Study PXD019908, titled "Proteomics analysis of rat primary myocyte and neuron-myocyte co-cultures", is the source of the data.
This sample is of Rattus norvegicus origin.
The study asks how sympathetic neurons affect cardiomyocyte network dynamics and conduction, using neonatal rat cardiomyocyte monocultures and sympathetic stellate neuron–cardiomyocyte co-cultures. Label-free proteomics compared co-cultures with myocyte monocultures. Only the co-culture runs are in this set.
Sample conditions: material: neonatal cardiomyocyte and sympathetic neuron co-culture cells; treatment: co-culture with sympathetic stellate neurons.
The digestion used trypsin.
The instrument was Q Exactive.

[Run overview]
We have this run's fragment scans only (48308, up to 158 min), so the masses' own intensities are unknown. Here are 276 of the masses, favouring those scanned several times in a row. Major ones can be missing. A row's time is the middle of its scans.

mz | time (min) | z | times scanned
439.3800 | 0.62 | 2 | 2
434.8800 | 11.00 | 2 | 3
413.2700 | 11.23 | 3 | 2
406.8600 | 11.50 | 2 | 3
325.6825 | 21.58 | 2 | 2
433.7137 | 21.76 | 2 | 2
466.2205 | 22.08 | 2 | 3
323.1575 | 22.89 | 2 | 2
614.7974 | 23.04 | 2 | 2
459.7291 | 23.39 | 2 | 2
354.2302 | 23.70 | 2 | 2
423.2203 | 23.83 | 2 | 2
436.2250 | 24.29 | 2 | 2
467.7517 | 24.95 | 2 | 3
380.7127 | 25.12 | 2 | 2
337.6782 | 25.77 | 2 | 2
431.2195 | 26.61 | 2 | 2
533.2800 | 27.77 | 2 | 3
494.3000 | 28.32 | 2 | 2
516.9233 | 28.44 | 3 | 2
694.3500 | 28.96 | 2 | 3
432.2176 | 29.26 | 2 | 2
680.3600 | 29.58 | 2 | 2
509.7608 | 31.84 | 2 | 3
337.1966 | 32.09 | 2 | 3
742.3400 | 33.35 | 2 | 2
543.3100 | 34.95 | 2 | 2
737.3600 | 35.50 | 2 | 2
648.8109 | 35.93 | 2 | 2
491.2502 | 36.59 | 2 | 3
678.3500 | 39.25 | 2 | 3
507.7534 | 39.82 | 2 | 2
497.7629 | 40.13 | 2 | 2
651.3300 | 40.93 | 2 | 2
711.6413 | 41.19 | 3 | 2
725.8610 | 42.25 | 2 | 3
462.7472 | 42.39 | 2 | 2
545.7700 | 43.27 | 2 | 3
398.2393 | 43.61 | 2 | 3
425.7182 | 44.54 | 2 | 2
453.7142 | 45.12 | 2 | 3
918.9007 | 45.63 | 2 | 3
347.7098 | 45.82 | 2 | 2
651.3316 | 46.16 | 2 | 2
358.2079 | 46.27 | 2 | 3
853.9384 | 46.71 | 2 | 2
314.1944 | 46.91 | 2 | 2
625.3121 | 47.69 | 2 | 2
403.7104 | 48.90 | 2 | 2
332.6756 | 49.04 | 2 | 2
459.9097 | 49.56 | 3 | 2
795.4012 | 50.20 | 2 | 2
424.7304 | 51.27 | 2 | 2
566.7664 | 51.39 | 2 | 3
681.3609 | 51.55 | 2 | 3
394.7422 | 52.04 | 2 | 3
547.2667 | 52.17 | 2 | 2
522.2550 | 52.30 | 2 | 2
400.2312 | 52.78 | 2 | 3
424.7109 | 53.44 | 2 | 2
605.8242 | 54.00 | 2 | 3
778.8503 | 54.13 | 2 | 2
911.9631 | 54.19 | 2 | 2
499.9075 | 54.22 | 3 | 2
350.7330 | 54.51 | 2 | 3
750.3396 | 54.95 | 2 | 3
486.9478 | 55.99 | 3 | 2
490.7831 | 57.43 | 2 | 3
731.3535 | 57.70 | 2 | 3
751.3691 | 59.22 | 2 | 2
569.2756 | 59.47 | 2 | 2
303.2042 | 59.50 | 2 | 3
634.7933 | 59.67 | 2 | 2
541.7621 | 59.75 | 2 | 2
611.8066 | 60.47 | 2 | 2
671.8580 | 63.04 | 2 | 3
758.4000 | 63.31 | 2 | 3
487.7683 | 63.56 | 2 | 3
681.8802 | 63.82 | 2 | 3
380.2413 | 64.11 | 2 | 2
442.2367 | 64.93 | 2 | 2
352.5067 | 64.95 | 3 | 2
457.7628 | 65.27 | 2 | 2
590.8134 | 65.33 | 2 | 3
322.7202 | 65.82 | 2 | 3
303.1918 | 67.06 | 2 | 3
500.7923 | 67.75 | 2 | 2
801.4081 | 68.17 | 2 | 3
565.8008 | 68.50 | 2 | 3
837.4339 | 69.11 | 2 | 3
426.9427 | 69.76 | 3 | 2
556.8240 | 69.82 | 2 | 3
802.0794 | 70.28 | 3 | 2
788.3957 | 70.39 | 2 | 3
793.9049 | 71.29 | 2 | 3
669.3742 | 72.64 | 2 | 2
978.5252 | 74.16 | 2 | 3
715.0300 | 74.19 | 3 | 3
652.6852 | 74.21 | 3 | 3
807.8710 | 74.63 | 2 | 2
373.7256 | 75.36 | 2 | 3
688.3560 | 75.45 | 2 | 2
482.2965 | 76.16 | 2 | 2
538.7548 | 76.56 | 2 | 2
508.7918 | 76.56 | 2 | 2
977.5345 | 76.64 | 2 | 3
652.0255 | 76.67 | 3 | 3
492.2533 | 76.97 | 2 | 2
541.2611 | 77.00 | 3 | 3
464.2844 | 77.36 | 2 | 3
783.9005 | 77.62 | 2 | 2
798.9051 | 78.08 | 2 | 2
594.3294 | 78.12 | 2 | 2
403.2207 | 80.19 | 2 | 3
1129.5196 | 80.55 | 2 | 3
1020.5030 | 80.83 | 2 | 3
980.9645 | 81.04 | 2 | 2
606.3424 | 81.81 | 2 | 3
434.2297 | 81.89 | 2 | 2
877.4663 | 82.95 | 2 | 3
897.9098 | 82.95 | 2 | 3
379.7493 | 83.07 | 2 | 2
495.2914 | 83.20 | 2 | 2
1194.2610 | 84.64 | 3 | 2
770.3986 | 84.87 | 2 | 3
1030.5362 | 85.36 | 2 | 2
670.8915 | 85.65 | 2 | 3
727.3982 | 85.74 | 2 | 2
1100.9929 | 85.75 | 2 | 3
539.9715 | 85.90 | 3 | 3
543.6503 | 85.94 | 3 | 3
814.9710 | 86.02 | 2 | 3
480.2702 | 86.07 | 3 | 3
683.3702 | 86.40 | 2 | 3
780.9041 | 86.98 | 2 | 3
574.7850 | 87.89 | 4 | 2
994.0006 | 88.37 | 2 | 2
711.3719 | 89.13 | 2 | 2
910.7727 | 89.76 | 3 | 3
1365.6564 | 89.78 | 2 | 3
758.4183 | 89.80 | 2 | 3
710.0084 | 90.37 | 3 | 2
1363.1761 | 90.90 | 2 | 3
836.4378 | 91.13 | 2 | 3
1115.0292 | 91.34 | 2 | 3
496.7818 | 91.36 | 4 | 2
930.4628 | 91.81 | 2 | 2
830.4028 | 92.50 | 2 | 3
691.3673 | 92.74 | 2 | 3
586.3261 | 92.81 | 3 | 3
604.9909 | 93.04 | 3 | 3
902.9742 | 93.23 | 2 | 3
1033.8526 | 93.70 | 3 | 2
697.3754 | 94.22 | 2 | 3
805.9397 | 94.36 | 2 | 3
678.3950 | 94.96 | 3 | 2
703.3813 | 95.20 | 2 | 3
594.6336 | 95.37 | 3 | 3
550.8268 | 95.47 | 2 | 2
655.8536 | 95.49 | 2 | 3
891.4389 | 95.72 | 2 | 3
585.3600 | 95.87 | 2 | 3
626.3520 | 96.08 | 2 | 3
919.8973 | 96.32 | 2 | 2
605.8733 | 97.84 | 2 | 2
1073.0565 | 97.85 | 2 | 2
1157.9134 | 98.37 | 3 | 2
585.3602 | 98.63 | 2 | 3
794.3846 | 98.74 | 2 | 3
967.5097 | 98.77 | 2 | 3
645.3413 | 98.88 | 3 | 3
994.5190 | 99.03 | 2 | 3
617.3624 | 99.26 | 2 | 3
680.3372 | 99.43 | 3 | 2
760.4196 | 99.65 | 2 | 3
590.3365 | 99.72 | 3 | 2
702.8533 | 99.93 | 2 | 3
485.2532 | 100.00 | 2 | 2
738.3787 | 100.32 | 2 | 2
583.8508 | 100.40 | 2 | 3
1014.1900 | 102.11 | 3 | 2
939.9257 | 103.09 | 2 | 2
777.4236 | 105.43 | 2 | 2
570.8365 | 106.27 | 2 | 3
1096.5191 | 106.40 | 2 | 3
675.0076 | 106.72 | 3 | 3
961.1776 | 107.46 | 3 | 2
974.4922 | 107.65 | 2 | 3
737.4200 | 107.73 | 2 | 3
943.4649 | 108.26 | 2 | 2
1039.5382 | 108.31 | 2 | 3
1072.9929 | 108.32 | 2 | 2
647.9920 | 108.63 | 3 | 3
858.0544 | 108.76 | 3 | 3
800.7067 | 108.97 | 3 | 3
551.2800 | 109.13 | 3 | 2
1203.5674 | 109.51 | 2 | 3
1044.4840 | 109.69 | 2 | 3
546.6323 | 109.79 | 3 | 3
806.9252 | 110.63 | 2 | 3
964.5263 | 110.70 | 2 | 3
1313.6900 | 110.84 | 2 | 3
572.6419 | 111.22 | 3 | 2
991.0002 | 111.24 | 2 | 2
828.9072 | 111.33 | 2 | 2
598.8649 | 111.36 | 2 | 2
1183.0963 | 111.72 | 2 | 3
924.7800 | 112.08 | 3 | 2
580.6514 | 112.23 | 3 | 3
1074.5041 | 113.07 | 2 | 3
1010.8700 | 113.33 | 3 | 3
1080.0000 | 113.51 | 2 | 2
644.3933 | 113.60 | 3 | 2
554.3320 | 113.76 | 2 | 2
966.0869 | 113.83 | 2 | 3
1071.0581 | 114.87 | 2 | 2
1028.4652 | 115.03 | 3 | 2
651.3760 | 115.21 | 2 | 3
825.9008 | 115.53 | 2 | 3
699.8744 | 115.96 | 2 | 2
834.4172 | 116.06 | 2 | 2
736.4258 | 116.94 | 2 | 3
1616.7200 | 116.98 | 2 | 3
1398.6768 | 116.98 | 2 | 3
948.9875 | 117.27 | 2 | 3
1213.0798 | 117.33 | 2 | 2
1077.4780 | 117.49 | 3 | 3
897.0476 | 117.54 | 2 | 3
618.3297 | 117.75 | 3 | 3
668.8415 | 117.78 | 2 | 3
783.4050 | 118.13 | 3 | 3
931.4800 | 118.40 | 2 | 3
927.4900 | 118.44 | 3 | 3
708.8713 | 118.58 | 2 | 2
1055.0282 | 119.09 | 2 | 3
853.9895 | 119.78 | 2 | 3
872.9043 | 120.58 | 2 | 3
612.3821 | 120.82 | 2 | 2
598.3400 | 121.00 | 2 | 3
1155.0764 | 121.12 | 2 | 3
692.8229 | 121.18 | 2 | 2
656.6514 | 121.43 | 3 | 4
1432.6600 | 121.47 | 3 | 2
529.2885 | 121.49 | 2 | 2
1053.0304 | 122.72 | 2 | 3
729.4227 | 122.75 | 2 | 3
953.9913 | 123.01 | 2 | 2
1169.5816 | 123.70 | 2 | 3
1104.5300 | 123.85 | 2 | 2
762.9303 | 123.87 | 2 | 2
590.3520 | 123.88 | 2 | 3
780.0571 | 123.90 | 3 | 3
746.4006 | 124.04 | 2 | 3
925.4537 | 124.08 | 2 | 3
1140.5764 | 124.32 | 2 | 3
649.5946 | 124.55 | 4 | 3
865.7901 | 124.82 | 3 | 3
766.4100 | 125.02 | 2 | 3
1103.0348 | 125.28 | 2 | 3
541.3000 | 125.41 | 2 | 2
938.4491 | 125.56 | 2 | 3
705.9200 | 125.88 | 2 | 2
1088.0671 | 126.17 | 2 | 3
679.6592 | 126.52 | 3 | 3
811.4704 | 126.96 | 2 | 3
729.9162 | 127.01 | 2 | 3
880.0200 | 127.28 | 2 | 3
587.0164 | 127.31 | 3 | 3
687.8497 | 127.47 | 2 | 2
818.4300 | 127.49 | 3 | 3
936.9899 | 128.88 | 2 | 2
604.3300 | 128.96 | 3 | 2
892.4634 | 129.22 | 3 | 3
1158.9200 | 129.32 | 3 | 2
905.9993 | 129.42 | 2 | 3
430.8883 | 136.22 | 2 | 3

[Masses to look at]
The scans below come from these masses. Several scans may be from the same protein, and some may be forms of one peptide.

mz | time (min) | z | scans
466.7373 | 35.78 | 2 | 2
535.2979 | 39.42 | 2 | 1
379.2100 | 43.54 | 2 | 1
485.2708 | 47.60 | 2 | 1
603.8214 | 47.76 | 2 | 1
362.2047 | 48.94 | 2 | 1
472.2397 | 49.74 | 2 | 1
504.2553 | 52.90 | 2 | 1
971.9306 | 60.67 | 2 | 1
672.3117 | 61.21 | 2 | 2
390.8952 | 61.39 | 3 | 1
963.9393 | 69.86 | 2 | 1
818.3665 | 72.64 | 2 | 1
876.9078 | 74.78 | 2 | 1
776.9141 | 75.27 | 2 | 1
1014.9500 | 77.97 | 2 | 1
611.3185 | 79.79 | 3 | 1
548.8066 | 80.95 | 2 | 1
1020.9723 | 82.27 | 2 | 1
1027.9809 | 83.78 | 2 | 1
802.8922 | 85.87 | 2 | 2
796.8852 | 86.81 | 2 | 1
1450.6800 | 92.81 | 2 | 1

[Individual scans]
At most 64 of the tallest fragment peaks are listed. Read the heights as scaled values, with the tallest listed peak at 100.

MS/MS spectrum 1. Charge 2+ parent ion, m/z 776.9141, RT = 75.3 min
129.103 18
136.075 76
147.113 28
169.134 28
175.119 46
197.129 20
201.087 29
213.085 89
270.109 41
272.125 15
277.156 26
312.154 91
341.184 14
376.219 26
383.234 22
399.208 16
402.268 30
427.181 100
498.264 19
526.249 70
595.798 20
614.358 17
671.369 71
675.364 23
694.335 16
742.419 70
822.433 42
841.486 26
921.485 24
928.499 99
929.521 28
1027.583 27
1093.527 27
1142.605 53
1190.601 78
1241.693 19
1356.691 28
Interpretation: VPDVDVSVAGPDAALK
Estimated probability: 99%
Source protein: AHNAK nucleoprotein (Ahnak, A0ABK0LFP9)
Peak labels: 147.113 = y1, 402.268 = y4, 614.358 = y6, 671.369 = y7, 742.419 = y8, 841.486 = y9, 928.499 = y10, 1027.583 = y11, 1142.605 = y12, 1241.693 = y13, 1356.691 = y14, 197.129 = b2, 312.154 = b3, 526.249 = b5, 129.103 = y1-H2O, 694.335 = b7-H2O, 921.485 = b10-H2O, 169.134 = a2, 213.085 = internal PD, 270.109 = internal GPD, 427.181 = internal PDVD

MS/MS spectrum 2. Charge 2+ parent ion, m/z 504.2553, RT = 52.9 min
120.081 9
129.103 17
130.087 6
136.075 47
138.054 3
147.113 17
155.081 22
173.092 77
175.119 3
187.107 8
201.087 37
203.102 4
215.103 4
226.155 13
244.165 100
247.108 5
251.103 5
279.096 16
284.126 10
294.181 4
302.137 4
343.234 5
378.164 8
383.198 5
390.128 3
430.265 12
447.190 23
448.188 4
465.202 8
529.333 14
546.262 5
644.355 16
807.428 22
Interpretation: AEYDVSVPK
Estimated probability: 99%
Source protein: AHNAK nucleoprotein (Ahnak, A0ABK0LFP9)
Peak labels: 147.113 = y1, 244.165 = y2, 343.234 = y3, 430.265 = y4, 529.333 = y5, 644.355 = y6, 807.428 = y7, 201.087 = b2, 129.103 = y1-H2O, 130.087 = y1-NH3, 226.155 = y2-H2O, 173.092 = a2, 187.107 = internal VS, 215.103 = internal DV, 251.103 = internal YD-CO, 279.096 = internal YD, 284.126 = internal DVS-H2O, 302.137 = internal DVS, 378.164 = internal YDV, 136.075 = imm(Y)

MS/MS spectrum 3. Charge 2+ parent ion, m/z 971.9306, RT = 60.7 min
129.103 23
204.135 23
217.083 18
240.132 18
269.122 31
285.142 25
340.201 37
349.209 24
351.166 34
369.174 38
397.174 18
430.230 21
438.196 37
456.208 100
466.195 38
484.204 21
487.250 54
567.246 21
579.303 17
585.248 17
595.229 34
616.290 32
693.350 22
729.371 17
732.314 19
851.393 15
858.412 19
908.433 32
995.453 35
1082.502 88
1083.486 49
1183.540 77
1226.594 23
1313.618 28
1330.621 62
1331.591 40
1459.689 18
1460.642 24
Interpretation: GPNVDM(+15.99)SGPDVEIEGPEGK
Estimated probability: 90%
Source protein: AHNAK nucleoprotein (Ahnak, A0ABK0LFP9)
Peak labels: 204.135 = y2, 430.230 = y4, 487.250 = y5, 616.290 = y6, 729.371 = y7, 858.412 = y8, 1226.594 = y12, 1313.618 = y13, 1460.642 = y14, 269.122 = b3, 129.103 = y1-H2O, 351.166 = b4-NH3, 466.195 = b5-NH3, 369.174 = internal GPDV

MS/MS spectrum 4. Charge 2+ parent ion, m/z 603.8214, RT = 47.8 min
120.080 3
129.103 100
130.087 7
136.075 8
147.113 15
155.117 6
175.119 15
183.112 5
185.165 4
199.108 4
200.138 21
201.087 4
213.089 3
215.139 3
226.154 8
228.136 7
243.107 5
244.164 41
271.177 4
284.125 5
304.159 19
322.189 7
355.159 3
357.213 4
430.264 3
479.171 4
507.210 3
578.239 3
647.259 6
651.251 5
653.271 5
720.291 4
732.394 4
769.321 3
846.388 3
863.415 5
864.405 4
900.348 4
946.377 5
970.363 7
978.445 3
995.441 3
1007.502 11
Relative to scan 2, the neutral mass is about 199.13 Da heavier. Recurring here: scan 2's y1, y2 and y4.
Interpretation: AKAEYDVSVPK
Estimated probability: 99%
Source protein: AHNAK nucleoprotein (Ahnak, A0ABK0LFP9)
Peak labels: 147.113 = y1, 244.164 = y2, 430.264 = y4, 1007.502 = y9, 200.138 = b2, 271.177 = b3, 864.405 = b8, 129.103 = y1-H2O, 130.087 = y1-NH3, 226.154 = y2-H2O, 183.112 = b2-NH3, 846.388 = b8-H2O, 136.075 = imm(Y)

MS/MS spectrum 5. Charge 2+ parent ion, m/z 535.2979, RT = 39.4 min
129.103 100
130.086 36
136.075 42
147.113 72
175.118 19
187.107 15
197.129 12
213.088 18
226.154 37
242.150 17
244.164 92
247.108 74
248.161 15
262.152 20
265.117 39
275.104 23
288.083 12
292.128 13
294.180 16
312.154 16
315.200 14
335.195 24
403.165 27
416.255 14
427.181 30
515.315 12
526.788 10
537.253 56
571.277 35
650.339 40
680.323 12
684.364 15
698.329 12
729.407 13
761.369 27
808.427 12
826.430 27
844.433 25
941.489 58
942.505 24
Interpretation: KPDVDVTAPK
Estimated probability: 99%
Source protein: AHNAK nucleoprotein (Ahnak, A0ABK0LFP9)
Peak labels: 147.113 = y1, 244.164 = y2, 315.200 = y3, 416.255 = y4, 515.315 = y5, 729.407 = y7, 844.433 = y8, 941.489 = y9, 226.154 = b2, 826.430 = b8, 129.103 = y1-H2O, 130.086 = y1-NH3, 537.253 = b5-H2O, 808.427 = b8-H2O, 526.788 = prec-NH3^2+, 312.154 = internal PDV, 427.181 = internal PDVD

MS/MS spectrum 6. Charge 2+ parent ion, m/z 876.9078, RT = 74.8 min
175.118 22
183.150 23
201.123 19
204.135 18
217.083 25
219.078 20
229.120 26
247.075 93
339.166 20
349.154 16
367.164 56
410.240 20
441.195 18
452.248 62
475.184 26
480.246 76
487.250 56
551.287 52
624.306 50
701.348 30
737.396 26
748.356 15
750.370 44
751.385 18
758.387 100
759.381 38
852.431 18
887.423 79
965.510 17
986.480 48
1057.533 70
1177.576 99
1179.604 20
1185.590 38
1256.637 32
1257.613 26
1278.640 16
Interpretation: MDIDTPDIDIHGPEGK
Estimated probability: 99%
Source protein: AHNAK nucleoprotein (Ahnak, A0ABK0LFP9)
Peak labels: 204.135 = y2, 487.250 = y5, 624.306 = y6, 737.396 = y7, 852.431 = y8, 965.510 = y9, 1177.576 = y11, 1278.640 = y12, 247.075 = b2, 475.184 = b4, 219.078 = a2, 441.195 = internal PDID

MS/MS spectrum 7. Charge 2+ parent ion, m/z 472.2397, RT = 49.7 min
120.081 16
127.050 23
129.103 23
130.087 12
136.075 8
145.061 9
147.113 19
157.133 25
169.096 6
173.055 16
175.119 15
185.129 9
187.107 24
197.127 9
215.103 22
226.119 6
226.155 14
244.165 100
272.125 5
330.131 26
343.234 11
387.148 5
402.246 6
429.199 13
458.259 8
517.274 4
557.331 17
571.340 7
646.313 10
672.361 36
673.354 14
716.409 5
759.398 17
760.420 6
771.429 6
Interpretation: GDVDVDVPK
Estimated probability: 99%
Source protein: AHNAK nucleoprotein (Ahnak, A0ABK0LFP9)
Peak labels: 147.113 = y1, 244.165 = y2, 343.234 = y3, 458.259 = y4, 557.331 = y5, 672.361 = y6, 771.429 = y7, 173.055 = b2, 272.125 = b3, 387.148 = b4, 129.103 = y1-H2O, 130.087 = y1-NH3, 226.155 = y2-H2O, 145.061 = a2, 187.107 = internal DV-CO, 197.127 = internal VP, 215.103 = internal DV, 330.131 = internal DVD, 429.199 = internal DVDV

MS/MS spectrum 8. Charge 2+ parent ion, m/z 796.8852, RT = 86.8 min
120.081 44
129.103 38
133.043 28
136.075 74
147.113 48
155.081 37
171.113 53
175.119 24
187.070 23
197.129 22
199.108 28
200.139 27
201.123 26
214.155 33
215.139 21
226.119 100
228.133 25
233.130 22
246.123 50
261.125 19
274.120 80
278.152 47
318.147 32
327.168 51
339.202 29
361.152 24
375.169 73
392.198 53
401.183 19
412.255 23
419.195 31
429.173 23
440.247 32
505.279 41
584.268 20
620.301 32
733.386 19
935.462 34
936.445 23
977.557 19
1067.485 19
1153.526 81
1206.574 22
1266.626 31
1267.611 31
Interpretation: TPQISMSDIDLNMK
Estimated probability: 99%
Source protein: AHNAK nucleoprotein (Ahnak, A0ABK0LFP9)
Peak labels: 147.113 = y1, 278.152 = y2, 392.198 = y3, 505.279 = y4, 620.301 = y5, 733.386 = y6, 935.462 = y8, 1153.526 = y10, 1266.626 = y11, 199.108 = b2, 327.168 = b3, 440.247 = b4, 129.103 = y1-H2O, 261.125 = y2-NH3, 375.169 = y3-NH3, 171.113 = a2, 412.255 = a4, 339.202 = internal PQI, 419.195 = internal ISMS

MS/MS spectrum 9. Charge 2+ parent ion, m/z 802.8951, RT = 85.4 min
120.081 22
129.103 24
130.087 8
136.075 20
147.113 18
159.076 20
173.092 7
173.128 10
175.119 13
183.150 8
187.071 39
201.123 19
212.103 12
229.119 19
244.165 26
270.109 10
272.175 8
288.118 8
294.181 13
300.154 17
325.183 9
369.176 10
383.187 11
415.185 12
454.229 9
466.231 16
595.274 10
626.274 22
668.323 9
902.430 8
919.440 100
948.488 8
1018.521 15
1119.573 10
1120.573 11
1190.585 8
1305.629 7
Interpretation: GELDATVPNLEGDFK
Estimated probability: 99%
Source protein: AHNAK nucleoprotein (Ahnak, A0ABK0LFP9)
Peak labels: 147.113 = y1, 294.181 = y2, 466.231 = y4, 595.274 = y5, 919.440 = y8, 1018.521 = y9, 1119.573 = y10, 1190.585 = y11, 1305.629 = y12, 187.071 = b2, 300.154 = b3, 415.185 = b4, 129.103 = y1-H2O, 130.087 = y1-NH3, 902.430 = y8-NH3, 668.323 = b7-H2O, 159.076 = a2, 173.092 = internal AT, 173.128 = internal TV-CO, 201.123 = internal TV, 212.103 = internal PN, 229.119 = internal LD, 270.109 = internal DAT-H2O, 288.118 = internal DAT, 454.229 = internal PNLE, 626.274 = internal PNLEGD, 120.081 = imm(F), 1120.573 = y10 iso1

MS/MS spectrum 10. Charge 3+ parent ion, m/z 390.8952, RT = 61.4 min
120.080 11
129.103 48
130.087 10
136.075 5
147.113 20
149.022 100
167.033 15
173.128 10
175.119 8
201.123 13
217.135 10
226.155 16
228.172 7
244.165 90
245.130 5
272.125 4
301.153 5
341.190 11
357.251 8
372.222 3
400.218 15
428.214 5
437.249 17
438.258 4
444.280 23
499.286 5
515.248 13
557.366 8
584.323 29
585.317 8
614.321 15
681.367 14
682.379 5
Interpretation: VKGDVDLSLPK
Estimated probability: 50%
Also possible: VKGDVDISLPK (confidence 50%)
The I/L forms fit the peaks equally well.
Source protein: AHNAK nucleoprotein (Ahnak, A0ABK0LFP9)
Peak labels, taking the likeliest candidate: 147.113 = y1, 244.165 = y2, 357.251 = y3, 444.280 = y4, 557.366 = y5, 228.172 = b2, 400.218 = b4, 499.286 = b5, 614.321 = b6, 129.103 = y1-H2O, 130.087 = y1-NH3, 226.155 = y2-H2O, 372.222 = a4, 272.125 = internal GDV, 301.153 = internal KGD

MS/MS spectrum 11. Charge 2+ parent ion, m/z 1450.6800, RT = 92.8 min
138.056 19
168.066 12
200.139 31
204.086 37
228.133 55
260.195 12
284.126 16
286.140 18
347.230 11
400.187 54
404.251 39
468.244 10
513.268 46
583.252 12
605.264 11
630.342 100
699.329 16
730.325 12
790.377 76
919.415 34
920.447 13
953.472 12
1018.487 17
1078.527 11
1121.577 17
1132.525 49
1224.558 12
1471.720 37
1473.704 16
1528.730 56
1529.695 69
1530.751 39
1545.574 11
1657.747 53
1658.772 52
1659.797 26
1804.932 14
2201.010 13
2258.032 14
Interpretation: GDINIEGPSMN(+0.98)IEGPELNVEC(+57.02)PEGSLK picked at isotope +1
Estimated probability: 55%
Also possible: GDINIEGPSMNIEGPELNVEC(+57.02)PEGSLK picked at isotope +2 (confidence 35%)
Deamidation and a 13C precursor both add about 1 Da.
Source protein: AHNAK nucleoprotein (Ahnak, A0ABK0LFP9)
Peak labels, taking the likeliest candidate: 260.195 = y2, 347.230 = y3, 404.251 = y4, 630.342 = y6, 790.377 = y7, 919.415 = y8, 1018.487 = y9, 1132.525 = y10, 1471.720 = y13, 1528.730 = y14, 2201.010 = y20, 2258.032 = y21, 286.140 = b3, 400.187 = b4, 513.268 = b5, 699.329 = b7, 1224.558 = b12-H2O, 200.139 = internal IN-CO, 228.133 = internal IN, 284.126 = internal EGP

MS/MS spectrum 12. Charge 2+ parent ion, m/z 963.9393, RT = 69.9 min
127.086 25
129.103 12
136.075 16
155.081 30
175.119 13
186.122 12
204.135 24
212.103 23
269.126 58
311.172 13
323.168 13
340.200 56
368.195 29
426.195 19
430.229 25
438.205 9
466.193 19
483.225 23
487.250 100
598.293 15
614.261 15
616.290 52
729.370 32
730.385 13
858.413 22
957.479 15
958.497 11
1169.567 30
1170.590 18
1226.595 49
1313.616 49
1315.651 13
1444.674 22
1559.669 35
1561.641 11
Relative to scan 3, the neutral mass is about 15.98 Da lighter. Shared peaks include that scan's y2, y4, y5, y6, y7, y8, y12 and y13. Moved by the same mass: scan 3's y14 to 1444.674.
Interpretation: GPNVDMSGPDVEIEGPEGK
Estimated probability: 99%
Source protein: AHNAK nucleoprotein (Ahnak, A0ABK0LFP9)
Peak labels: 204.135 = y2, 430.229 = y4, 487.250 = y5, 616.290 = y6, 729.370 = y7, 858.413 = y8, 957.479 = y9, 1169.567 = y11, 1226.595 = y12, 1313.616 = y13, 1444.674 = y14, 1559.669 = y15, 155.081 = b2, 269.126 = b3, 368.195 = b4, 483.225 = b5, 614.261 = b6, 129.103 = y1-H2O, 186.122 = y2-H2O, 598.293 = y6-H2O, 466.193 = b5-NH3, 127.086 = a2, 340.200 = a4, 212.103 = internal PN, 311.172 = internal PNV, 426.195 = internal PNVD

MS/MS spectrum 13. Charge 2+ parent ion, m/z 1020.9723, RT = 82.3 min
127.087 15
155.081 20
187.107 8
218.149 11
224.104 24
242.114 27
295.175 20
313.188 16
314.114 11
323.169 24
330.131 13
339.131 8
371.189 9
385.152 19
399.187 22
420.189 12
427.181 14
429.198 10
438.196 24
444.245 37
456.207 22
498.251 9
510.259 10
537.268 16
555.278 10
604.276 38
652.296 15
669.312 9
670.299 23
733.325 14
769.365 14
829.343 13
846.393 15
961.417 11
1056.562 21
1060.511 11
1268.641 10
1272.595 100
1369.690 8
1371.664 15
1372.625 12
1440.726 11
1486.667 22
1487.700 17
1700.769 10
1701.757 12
Interpretation: GPSVDVDVPDVDLEC(+57.02)PEAK
Estimated probability: 99%
Source protein: AHNAK nucleoprotein (Ahnak, A0ABK0LFP9)
Peak labels: 218.149 = y2, 444.245 = y4, 604.276 = y5, 733.325 = y6, 846.393 = y7, 961.417 = y8, 1060.511 = y9, 1272.595 = y11, 1371.664 = y12, 1486.667 = y13, 1700.769 = y15, 155.081 = b2, 242.114 = b3, 456.207 = b5, 555.278 = b6, 670.299 = b7, 769.365 = b8, 224.104 = b3-H2O, 323.169 = b4-H2O, 438.196 = b5-H2O, 537.268 = b6-H2O, 652.296 = b7-H2O, 127.087 = a2, 187.107 = internal SV, 330.131 = internal DVD, 399.187 = internal PSVD, 427.181 = internal DVPD, 429.198 = internal VDVD, 669.312 = internal PDVDLE

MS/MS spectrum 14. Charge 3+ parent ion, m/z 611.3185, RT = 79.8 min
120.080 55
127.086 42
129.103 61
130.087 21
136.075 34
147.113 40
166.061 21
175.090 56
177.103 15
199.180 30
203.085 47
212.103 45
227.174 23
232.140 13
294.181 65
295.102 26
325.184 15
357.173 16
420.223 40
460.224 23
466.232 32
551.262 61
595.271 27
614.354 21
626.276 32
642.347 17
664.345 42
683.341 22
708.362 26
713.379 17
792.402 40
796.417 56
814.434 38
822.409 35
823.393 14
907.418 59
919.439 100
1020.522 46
Against scan 9, this peptide measures about 227.16 Da heavier. The peaks in common include scan 9's y1, y2, y4, y5 and y8. Moved by the same mass: that scan's b4 to 642.347 (b6 here).
Interpretation: VKGELDATVPNLEGDFK
Estimated probability: 99%
Source protein: AHNAK nucleoprotein (Ahnak, A0ABK0LFP9)
Peak labels: 147.113 = y1, 294.181 = y2, 466.232 = y4, 595.271 = y5, 708.362 = y6, 822.409 = y7, 919.439 = y8, 460.224 = y8^2+, 642.347 = b6, 713.379 = b7, 814.434 = b8, 129.103 = y1-H2O, 130.087 = y1-NH3, 796.417 = b8-H2O, 614.354 = a6, 212.103 = internal PN, 626.276 = internal PNLEGD, 120.080 = imm(F)

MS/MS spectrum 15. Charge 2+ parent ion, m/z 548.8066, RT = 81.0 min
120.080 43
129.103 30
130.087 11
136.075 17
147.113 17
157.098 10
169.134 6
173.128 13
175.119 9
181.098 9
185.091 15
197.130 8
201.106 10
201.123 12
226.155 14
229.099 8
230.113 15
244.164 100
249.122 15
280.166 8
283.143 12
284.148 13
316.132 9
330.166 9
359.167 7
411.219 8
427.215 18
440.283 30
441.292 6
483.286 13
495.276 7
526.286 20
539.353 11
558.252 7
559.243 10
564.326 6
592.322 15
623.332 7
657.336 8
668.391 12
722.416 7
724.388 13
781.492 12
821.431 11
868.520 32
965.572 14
Interpretation: MPSLEVPVPK
Estimated probability: 99%
Source protein: AHNAK nucleoprotein (Ahnak, A0ABK0LFP9)
Peak labels: 147.113 = y1, 244.164 = y2, 440.283 = y4, 539.353 = y5, 668.391 = y6, 781.492 = y7, 868.520 = y8, 965.572 = y9, 483.286 = y9^2+, 229.099 = b2, 316.132 = b3, 558.252 = b5, 657.336 = b6, 129.103 = y1-H2O, 130.087 = y1-NH3, 226.155 = y2-H2O, 201.106 = a2, 157.098 = internal PS-CO, 169.134 = internal VP-CO, 173.128 = internal SL-CO, 185.091 = internal PS, 197.130 = internal VP, 201.123 = internal SL, 330.166 = internal SLE, 427.215 = internal PSLE, 526.286 = internal PSLEV

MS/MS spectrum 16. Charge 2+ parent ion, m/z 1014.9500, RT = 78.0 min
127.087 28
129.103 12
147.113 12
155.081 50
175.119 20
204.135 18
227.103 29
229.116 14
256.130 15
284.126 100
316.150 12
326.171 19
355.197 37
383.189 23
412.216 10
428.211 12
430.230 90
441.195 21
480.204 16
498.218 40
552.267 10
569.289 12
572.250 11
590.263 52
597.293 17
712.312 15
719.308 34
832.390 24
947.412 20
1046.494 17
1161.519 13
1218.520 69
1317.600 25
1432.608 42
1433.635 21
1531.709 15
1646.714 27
Interpretation: GPEVDVDVGDVDIEC(+57.02)PEGK
Estimated probability: 90%
Source protein: AHNAK nucleoprotein (Ahnak, A0ABK0LFP9)
Peak labels: 147.113 = y1, 204.135 = y2, 430.230 = y4, 590.263 = y5, 719.308 = y6, 832.390 = y7, 947.412 = y8, 1046.494 = y9, 1161.519 = y10, 1218.520 = y11, 1317.600 = y12, 1432.608 = y13, 1531.709 = y14, 1646.714 = y15, 155.081 = b2, 284.126 = b3, 383.189 = b4, 498.218 = b5, 597.293 = b6, 712.312 = b7, 129.103 = y1-H2O, 316.150 = y3-NH3, 412.216 = y4-H2O, 572.250 = y5-H2O, 480.204 = b5-H2O, 127.087 = a2, 256.130 = a3, 355.197 = a4, 227.103 = internal PE, 229.116 = internal EV, 326.171 = internal PEV, 441.195 = internal PEVD

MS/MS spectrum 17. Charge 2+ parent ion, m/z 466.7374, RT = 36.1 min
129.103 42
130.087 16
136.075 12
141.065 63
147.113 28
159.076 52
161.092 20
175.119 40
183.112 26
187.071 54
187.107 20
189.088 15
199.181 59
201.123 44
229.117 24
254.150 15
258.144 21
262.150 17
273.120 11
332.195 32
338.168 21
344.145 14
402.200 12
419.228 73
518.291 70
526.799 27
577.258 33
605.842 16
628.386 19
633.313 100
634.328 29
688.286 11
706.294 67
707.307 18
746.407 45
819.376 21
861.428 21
Interpretation: ADLDVSGQK
Estimated probability: 99%
Source protein: AHNAK nucleoprotein (Ahnak, A0ABK0LFP9)
Peak labels: 147.113 = y1, 332.195 = y3, 419.228 = y4, 518.291 = y5, 633.313 = y6, 746.407 = y7, 861.428 = y8, 187.071 = b2, 129.103 = y1-H2O, 130.087 = y1-NH3, 258.144 = y2-NH3, 402.200 = y4-NH3, 159.076 = a2, 187.107 = internal VS, 201.123 = internal DL-CO, 229.117 = internal DL, 273.120 = internal SGQ, 344.145 = internal DLD

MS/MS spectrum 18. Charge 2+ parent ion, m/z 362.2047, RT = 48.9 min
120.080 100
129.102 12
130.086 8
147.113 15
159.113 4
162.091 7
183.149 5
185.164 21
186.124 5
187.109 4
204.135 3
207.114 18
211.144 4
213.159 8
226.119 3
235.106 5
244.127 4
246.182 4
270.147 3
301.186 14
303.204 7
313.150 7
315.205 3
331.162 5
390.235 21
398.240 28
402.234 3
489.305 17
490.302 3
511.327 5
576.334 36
Interpretation: FSVSGVK
Estimated probability: 99%
Source protein: AHNAK nucleoprotein (Ahnak, A0ABK0LFP9)
Peak labels: 147.113 = y1, 246.182 = y2, 303.204 = y3, 390.235 = y4, 489.305 = y5, 576.334 = y6, 235.106 = b2, 129.102 = y1-H2O, 130.086 = y1-NH3, 187.109 = y4-NH3^2+, 207.114 = a2, 226.119 = internal VSG-H2O, 244.127 = internal VSG, 331.162 = internal SVSG, 120.080 = imm(F)

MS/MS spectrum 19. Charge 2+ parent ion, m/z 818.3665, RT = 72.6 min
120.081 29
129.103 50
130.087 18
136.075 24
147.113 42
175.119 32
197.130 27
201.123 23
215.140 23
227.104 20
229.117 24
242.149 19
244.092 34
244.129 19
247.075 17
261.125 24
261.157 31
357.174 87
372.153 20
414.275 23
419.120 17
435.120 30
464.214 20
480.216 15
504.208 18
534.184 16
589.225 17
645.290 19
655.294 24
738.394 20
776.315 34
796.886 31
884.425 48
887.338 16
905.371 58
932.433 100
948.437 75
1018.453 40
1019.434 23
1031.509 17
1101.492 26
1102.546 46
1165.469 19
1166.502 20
Interpretation: GDM(+15.99)DVAVPEIEGEMK
Estimated probability: 90%
Source protein: AHNAK nucleoprotein (Ahnak, A0ABK0LFP9)
Peak labels: 147.113 = y1, 464.214 = y4, 932.433 = y8, 1031.509 = y9, 1102.546 = y10, 435.120 = b4, 534.184 = b5, 129.103 = y1-H2O, 130.087 = y1-NH3, 261.125 = y2-NH3, 655.294 = internal PEIEGE

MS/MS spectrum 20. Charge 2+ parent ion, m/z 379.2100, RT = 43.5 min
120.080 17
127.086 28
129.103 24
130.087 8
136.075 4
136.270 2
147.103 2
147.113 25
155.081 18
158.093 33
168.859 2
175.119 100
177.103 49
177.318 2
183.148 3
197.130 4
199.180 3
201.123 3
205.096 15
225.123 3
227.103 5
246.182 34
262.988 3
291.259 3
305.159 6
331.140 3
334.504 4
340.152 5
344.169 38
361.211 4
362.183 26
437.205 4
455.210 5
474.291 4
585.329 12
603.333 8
Interpretation: GPELDVK
Estimated probability: 90%
Source protein: AHNAK nucleoprotein (Ahnak, A0ABK0LFP9)
Peak labels: 147.113 = y1, 246.182 = y2, 361.211 = y3, 474.291 = y4, 603.333 = y5, 155.081 = b2, 129.103 = y1-H2O, 130.087 = y1-NH3, 585.329 = y5-H2O, 127.086 = a2

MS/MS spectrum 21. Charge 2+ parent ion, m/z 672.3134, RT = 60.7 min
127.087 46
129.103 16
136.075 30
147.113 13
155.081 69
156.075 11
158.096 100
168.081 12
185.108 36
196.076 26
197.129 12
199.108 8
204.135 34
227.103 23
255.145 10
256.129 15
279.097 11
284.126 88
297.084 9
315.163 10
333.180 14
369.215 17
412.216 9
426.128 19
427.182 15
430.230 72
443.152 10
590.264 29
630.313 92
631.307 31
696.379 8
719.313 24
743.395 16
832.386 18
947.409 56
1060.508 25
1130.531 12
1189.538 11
Interpretation: GPEIDIEC(+57.02)PEGK
Estimated probability: 99%
Source protein: AHNAK nucleoprotein (Ahnak, A0ABK0LFP9)
Peak labels: 147.113 = y1, 204.135 = y2, 333.180 = y3, 430.230 = y4, 590.264 = y5, 719.313 = y6, 832.386 = y7, 947.409 = y8, 1060.508 = y9, 1189.538 = y10, 155.081 = b2, 284.126 = b3, 129.103 = y1-H2O, 315.163 = y3-H2O, 412.216 = y4-H2O, 127.087 = a2, 256.129 = a3, 199.108 = internal PE-CO, 227.103 = internal PE

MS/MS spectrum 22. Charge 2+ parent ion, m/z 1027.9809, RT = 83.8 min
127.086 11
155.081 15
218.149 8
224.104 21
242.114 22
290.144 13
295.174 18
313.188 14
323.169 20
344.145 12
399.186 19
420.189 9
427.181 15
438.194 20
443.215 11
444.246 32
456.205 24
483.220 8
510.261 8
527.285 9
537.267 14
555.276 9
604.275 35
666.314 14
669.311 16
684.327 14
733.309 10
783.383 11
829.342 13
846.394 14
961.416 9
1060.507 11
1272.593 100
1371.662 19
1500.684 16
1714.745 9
Interpretation: GPSVDVEVPDVDLEC(+57.02)PEAK
Estimated probability: 99%
Source protein: AHNAK nucleoprotein (Ahnak, A0ABK0LFP9)
Peak labels: 218.149 = y2, 444.246 = y4, 604.275 = y5, 733.309 = y6, 846.394 = y7, 961.416 = y8, 1060.507 = y9, 1272.593 = y11, 1371.662 = y12, 1500.684 = y13, 155.081 = b2, 242.114 = b3, 456.205 = b5, 555.276 = b6, 684.327 = b7, 783.383 = b8, 224.104 = b3-H2O, 323.169 = b4-H2O, 438.194 = b5-H2O, 537.267 = b6-H2O, 666.314 = b7-H2O, 127.086 = a2, 527.285 = a6, 344.145 = internal DVE, 399.186 = internal PSVD, 427.181 = internal PDVD, 443.215 = internal VDVE, 669.311 = internal PDVDLE

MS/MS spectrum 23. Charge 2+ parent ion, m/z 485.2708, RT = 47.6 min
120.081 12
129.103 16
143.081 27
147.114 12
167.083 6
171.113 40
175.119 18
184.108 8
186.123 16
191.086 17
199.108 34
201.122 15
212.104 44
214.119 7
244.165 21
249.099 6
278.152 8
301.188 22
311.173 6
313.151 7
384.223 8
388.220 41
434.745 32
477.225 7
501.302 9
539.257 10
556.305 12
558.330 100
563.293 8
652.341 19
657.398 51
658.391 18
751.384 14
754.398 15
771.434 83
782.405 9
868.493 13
Interpretation: TPNVGISGPK
Estimated probability: 99%
Source protein: AHNAK nucleoprotein (Ahnak, A0ABK0LFP9)
Peak labels: 147.114 = y1, 244.165 = y2, 301.188 = y3, 388.220 = y4, 501.302 = y5, 558.330 = y6, 657.398 = y7, 771.434 = y8, 868.493 = y9, 434.745 = y9^2+, 199.108 = b2, 313.151 = b3, 129.103 = y1-H2O, 754.398 = y8-NH3, 652.341 = b7-NH3, 171.113 = a2, 184.108 = internal PN-CO, 186.123 = internal NV-CO, 201.122 = internal IS, 212.104 = internal PN, 214.119 = internal NV, 311.173 = internal PNV, 384.223 = internal NVGI

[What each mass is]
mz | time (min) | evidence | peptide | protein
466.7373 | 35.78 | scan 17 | ADLDVSGQK | Ahnak
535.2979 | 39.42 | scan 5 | KPDVDVTAPK | Ahnak
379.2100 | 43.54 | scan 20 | GPELDVK | Ahnak
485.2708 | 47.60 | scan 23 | TPNVGISGPK | Ahnak
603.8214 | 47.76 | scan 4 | AKAEYDVSVPK | Ahnak
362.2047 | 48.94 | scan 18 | FSVSGVK | Ahnak
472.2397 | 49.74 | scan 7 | GDVDVDVPK | Ahnak
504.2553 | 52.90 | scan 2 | AEYDVSVPK | Ahnak
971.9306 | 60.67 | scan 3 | GPNVDM(+15.99)SGPDVEIEGPEGK | Ahnak
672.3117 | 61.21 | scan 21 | GPEIDIEC(+57.02)PEGK | Ahnak
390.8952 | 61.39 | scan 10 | VKGDVDLSLPK (I or L uncertain) | Ahnak
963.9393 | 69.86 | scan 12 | GPNVDMSGPDVEIEGPEGK | Ahnak
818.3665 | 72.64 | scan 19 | GDM(+15.99)DVAVPEIEGEMK | Ahnak
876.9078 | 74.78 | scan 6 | MDIDTPDIDIHGPEGK | Ahnak
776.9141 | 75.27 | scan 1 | VPDVDVSVAGPDAALK | Ahnak
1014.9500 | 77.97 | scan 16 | GPEVDVDVGDVDIEC(+57.02)PEGK | Ahnak
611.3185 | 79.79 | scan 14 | VKGELDATVPNLEGDFK | Ahnak
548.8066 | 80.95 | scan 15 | MPSLEVPVPK | Ahnak
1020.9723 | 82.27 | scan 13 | GPSVDVDVPDVDLEC(+57.02)PEAK | Ahnak
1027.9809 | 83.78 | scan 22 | GPSVDVEVPDVDLEC(+57.02)PEAK | Ahnak
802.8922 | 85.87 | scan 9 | GELDATVPNLEGDFK | Ahnak
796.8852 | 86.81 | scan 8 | TPQISMSDIDLNMK | Ahnak
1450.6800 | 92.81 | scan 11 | GDINIEGPSMN(+0.98)IEGPELNVEC(+57.02)PEGSLK picked at isotope +1 (uncertain) | Ahnak

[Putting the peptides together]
- Scans 1, 2, 3, 4, 5, 6, 7, 8, 9, 10, 11, 12, 13, 14, 15, 16, 17, 18, 19, 20, 21, 22 and 23: 22 peptides of AHNAK nucleoprotein (Ahnak, A0ABK0LFP9). These scans cover residues 1490-1504, 1616-1626, 1759-1777, 1961-1979, 2028-2046, 2162-2168, 2221-2229, 2236-2254, 2484-2492, 2810-2819, 2864-2880, 2917-2923, 2936-2962, 4201-4211, 4218-4229, 4244-4257, 4288-4303, 4706-4715, 4727-4736 and 4859-4874 of its 5678 residues.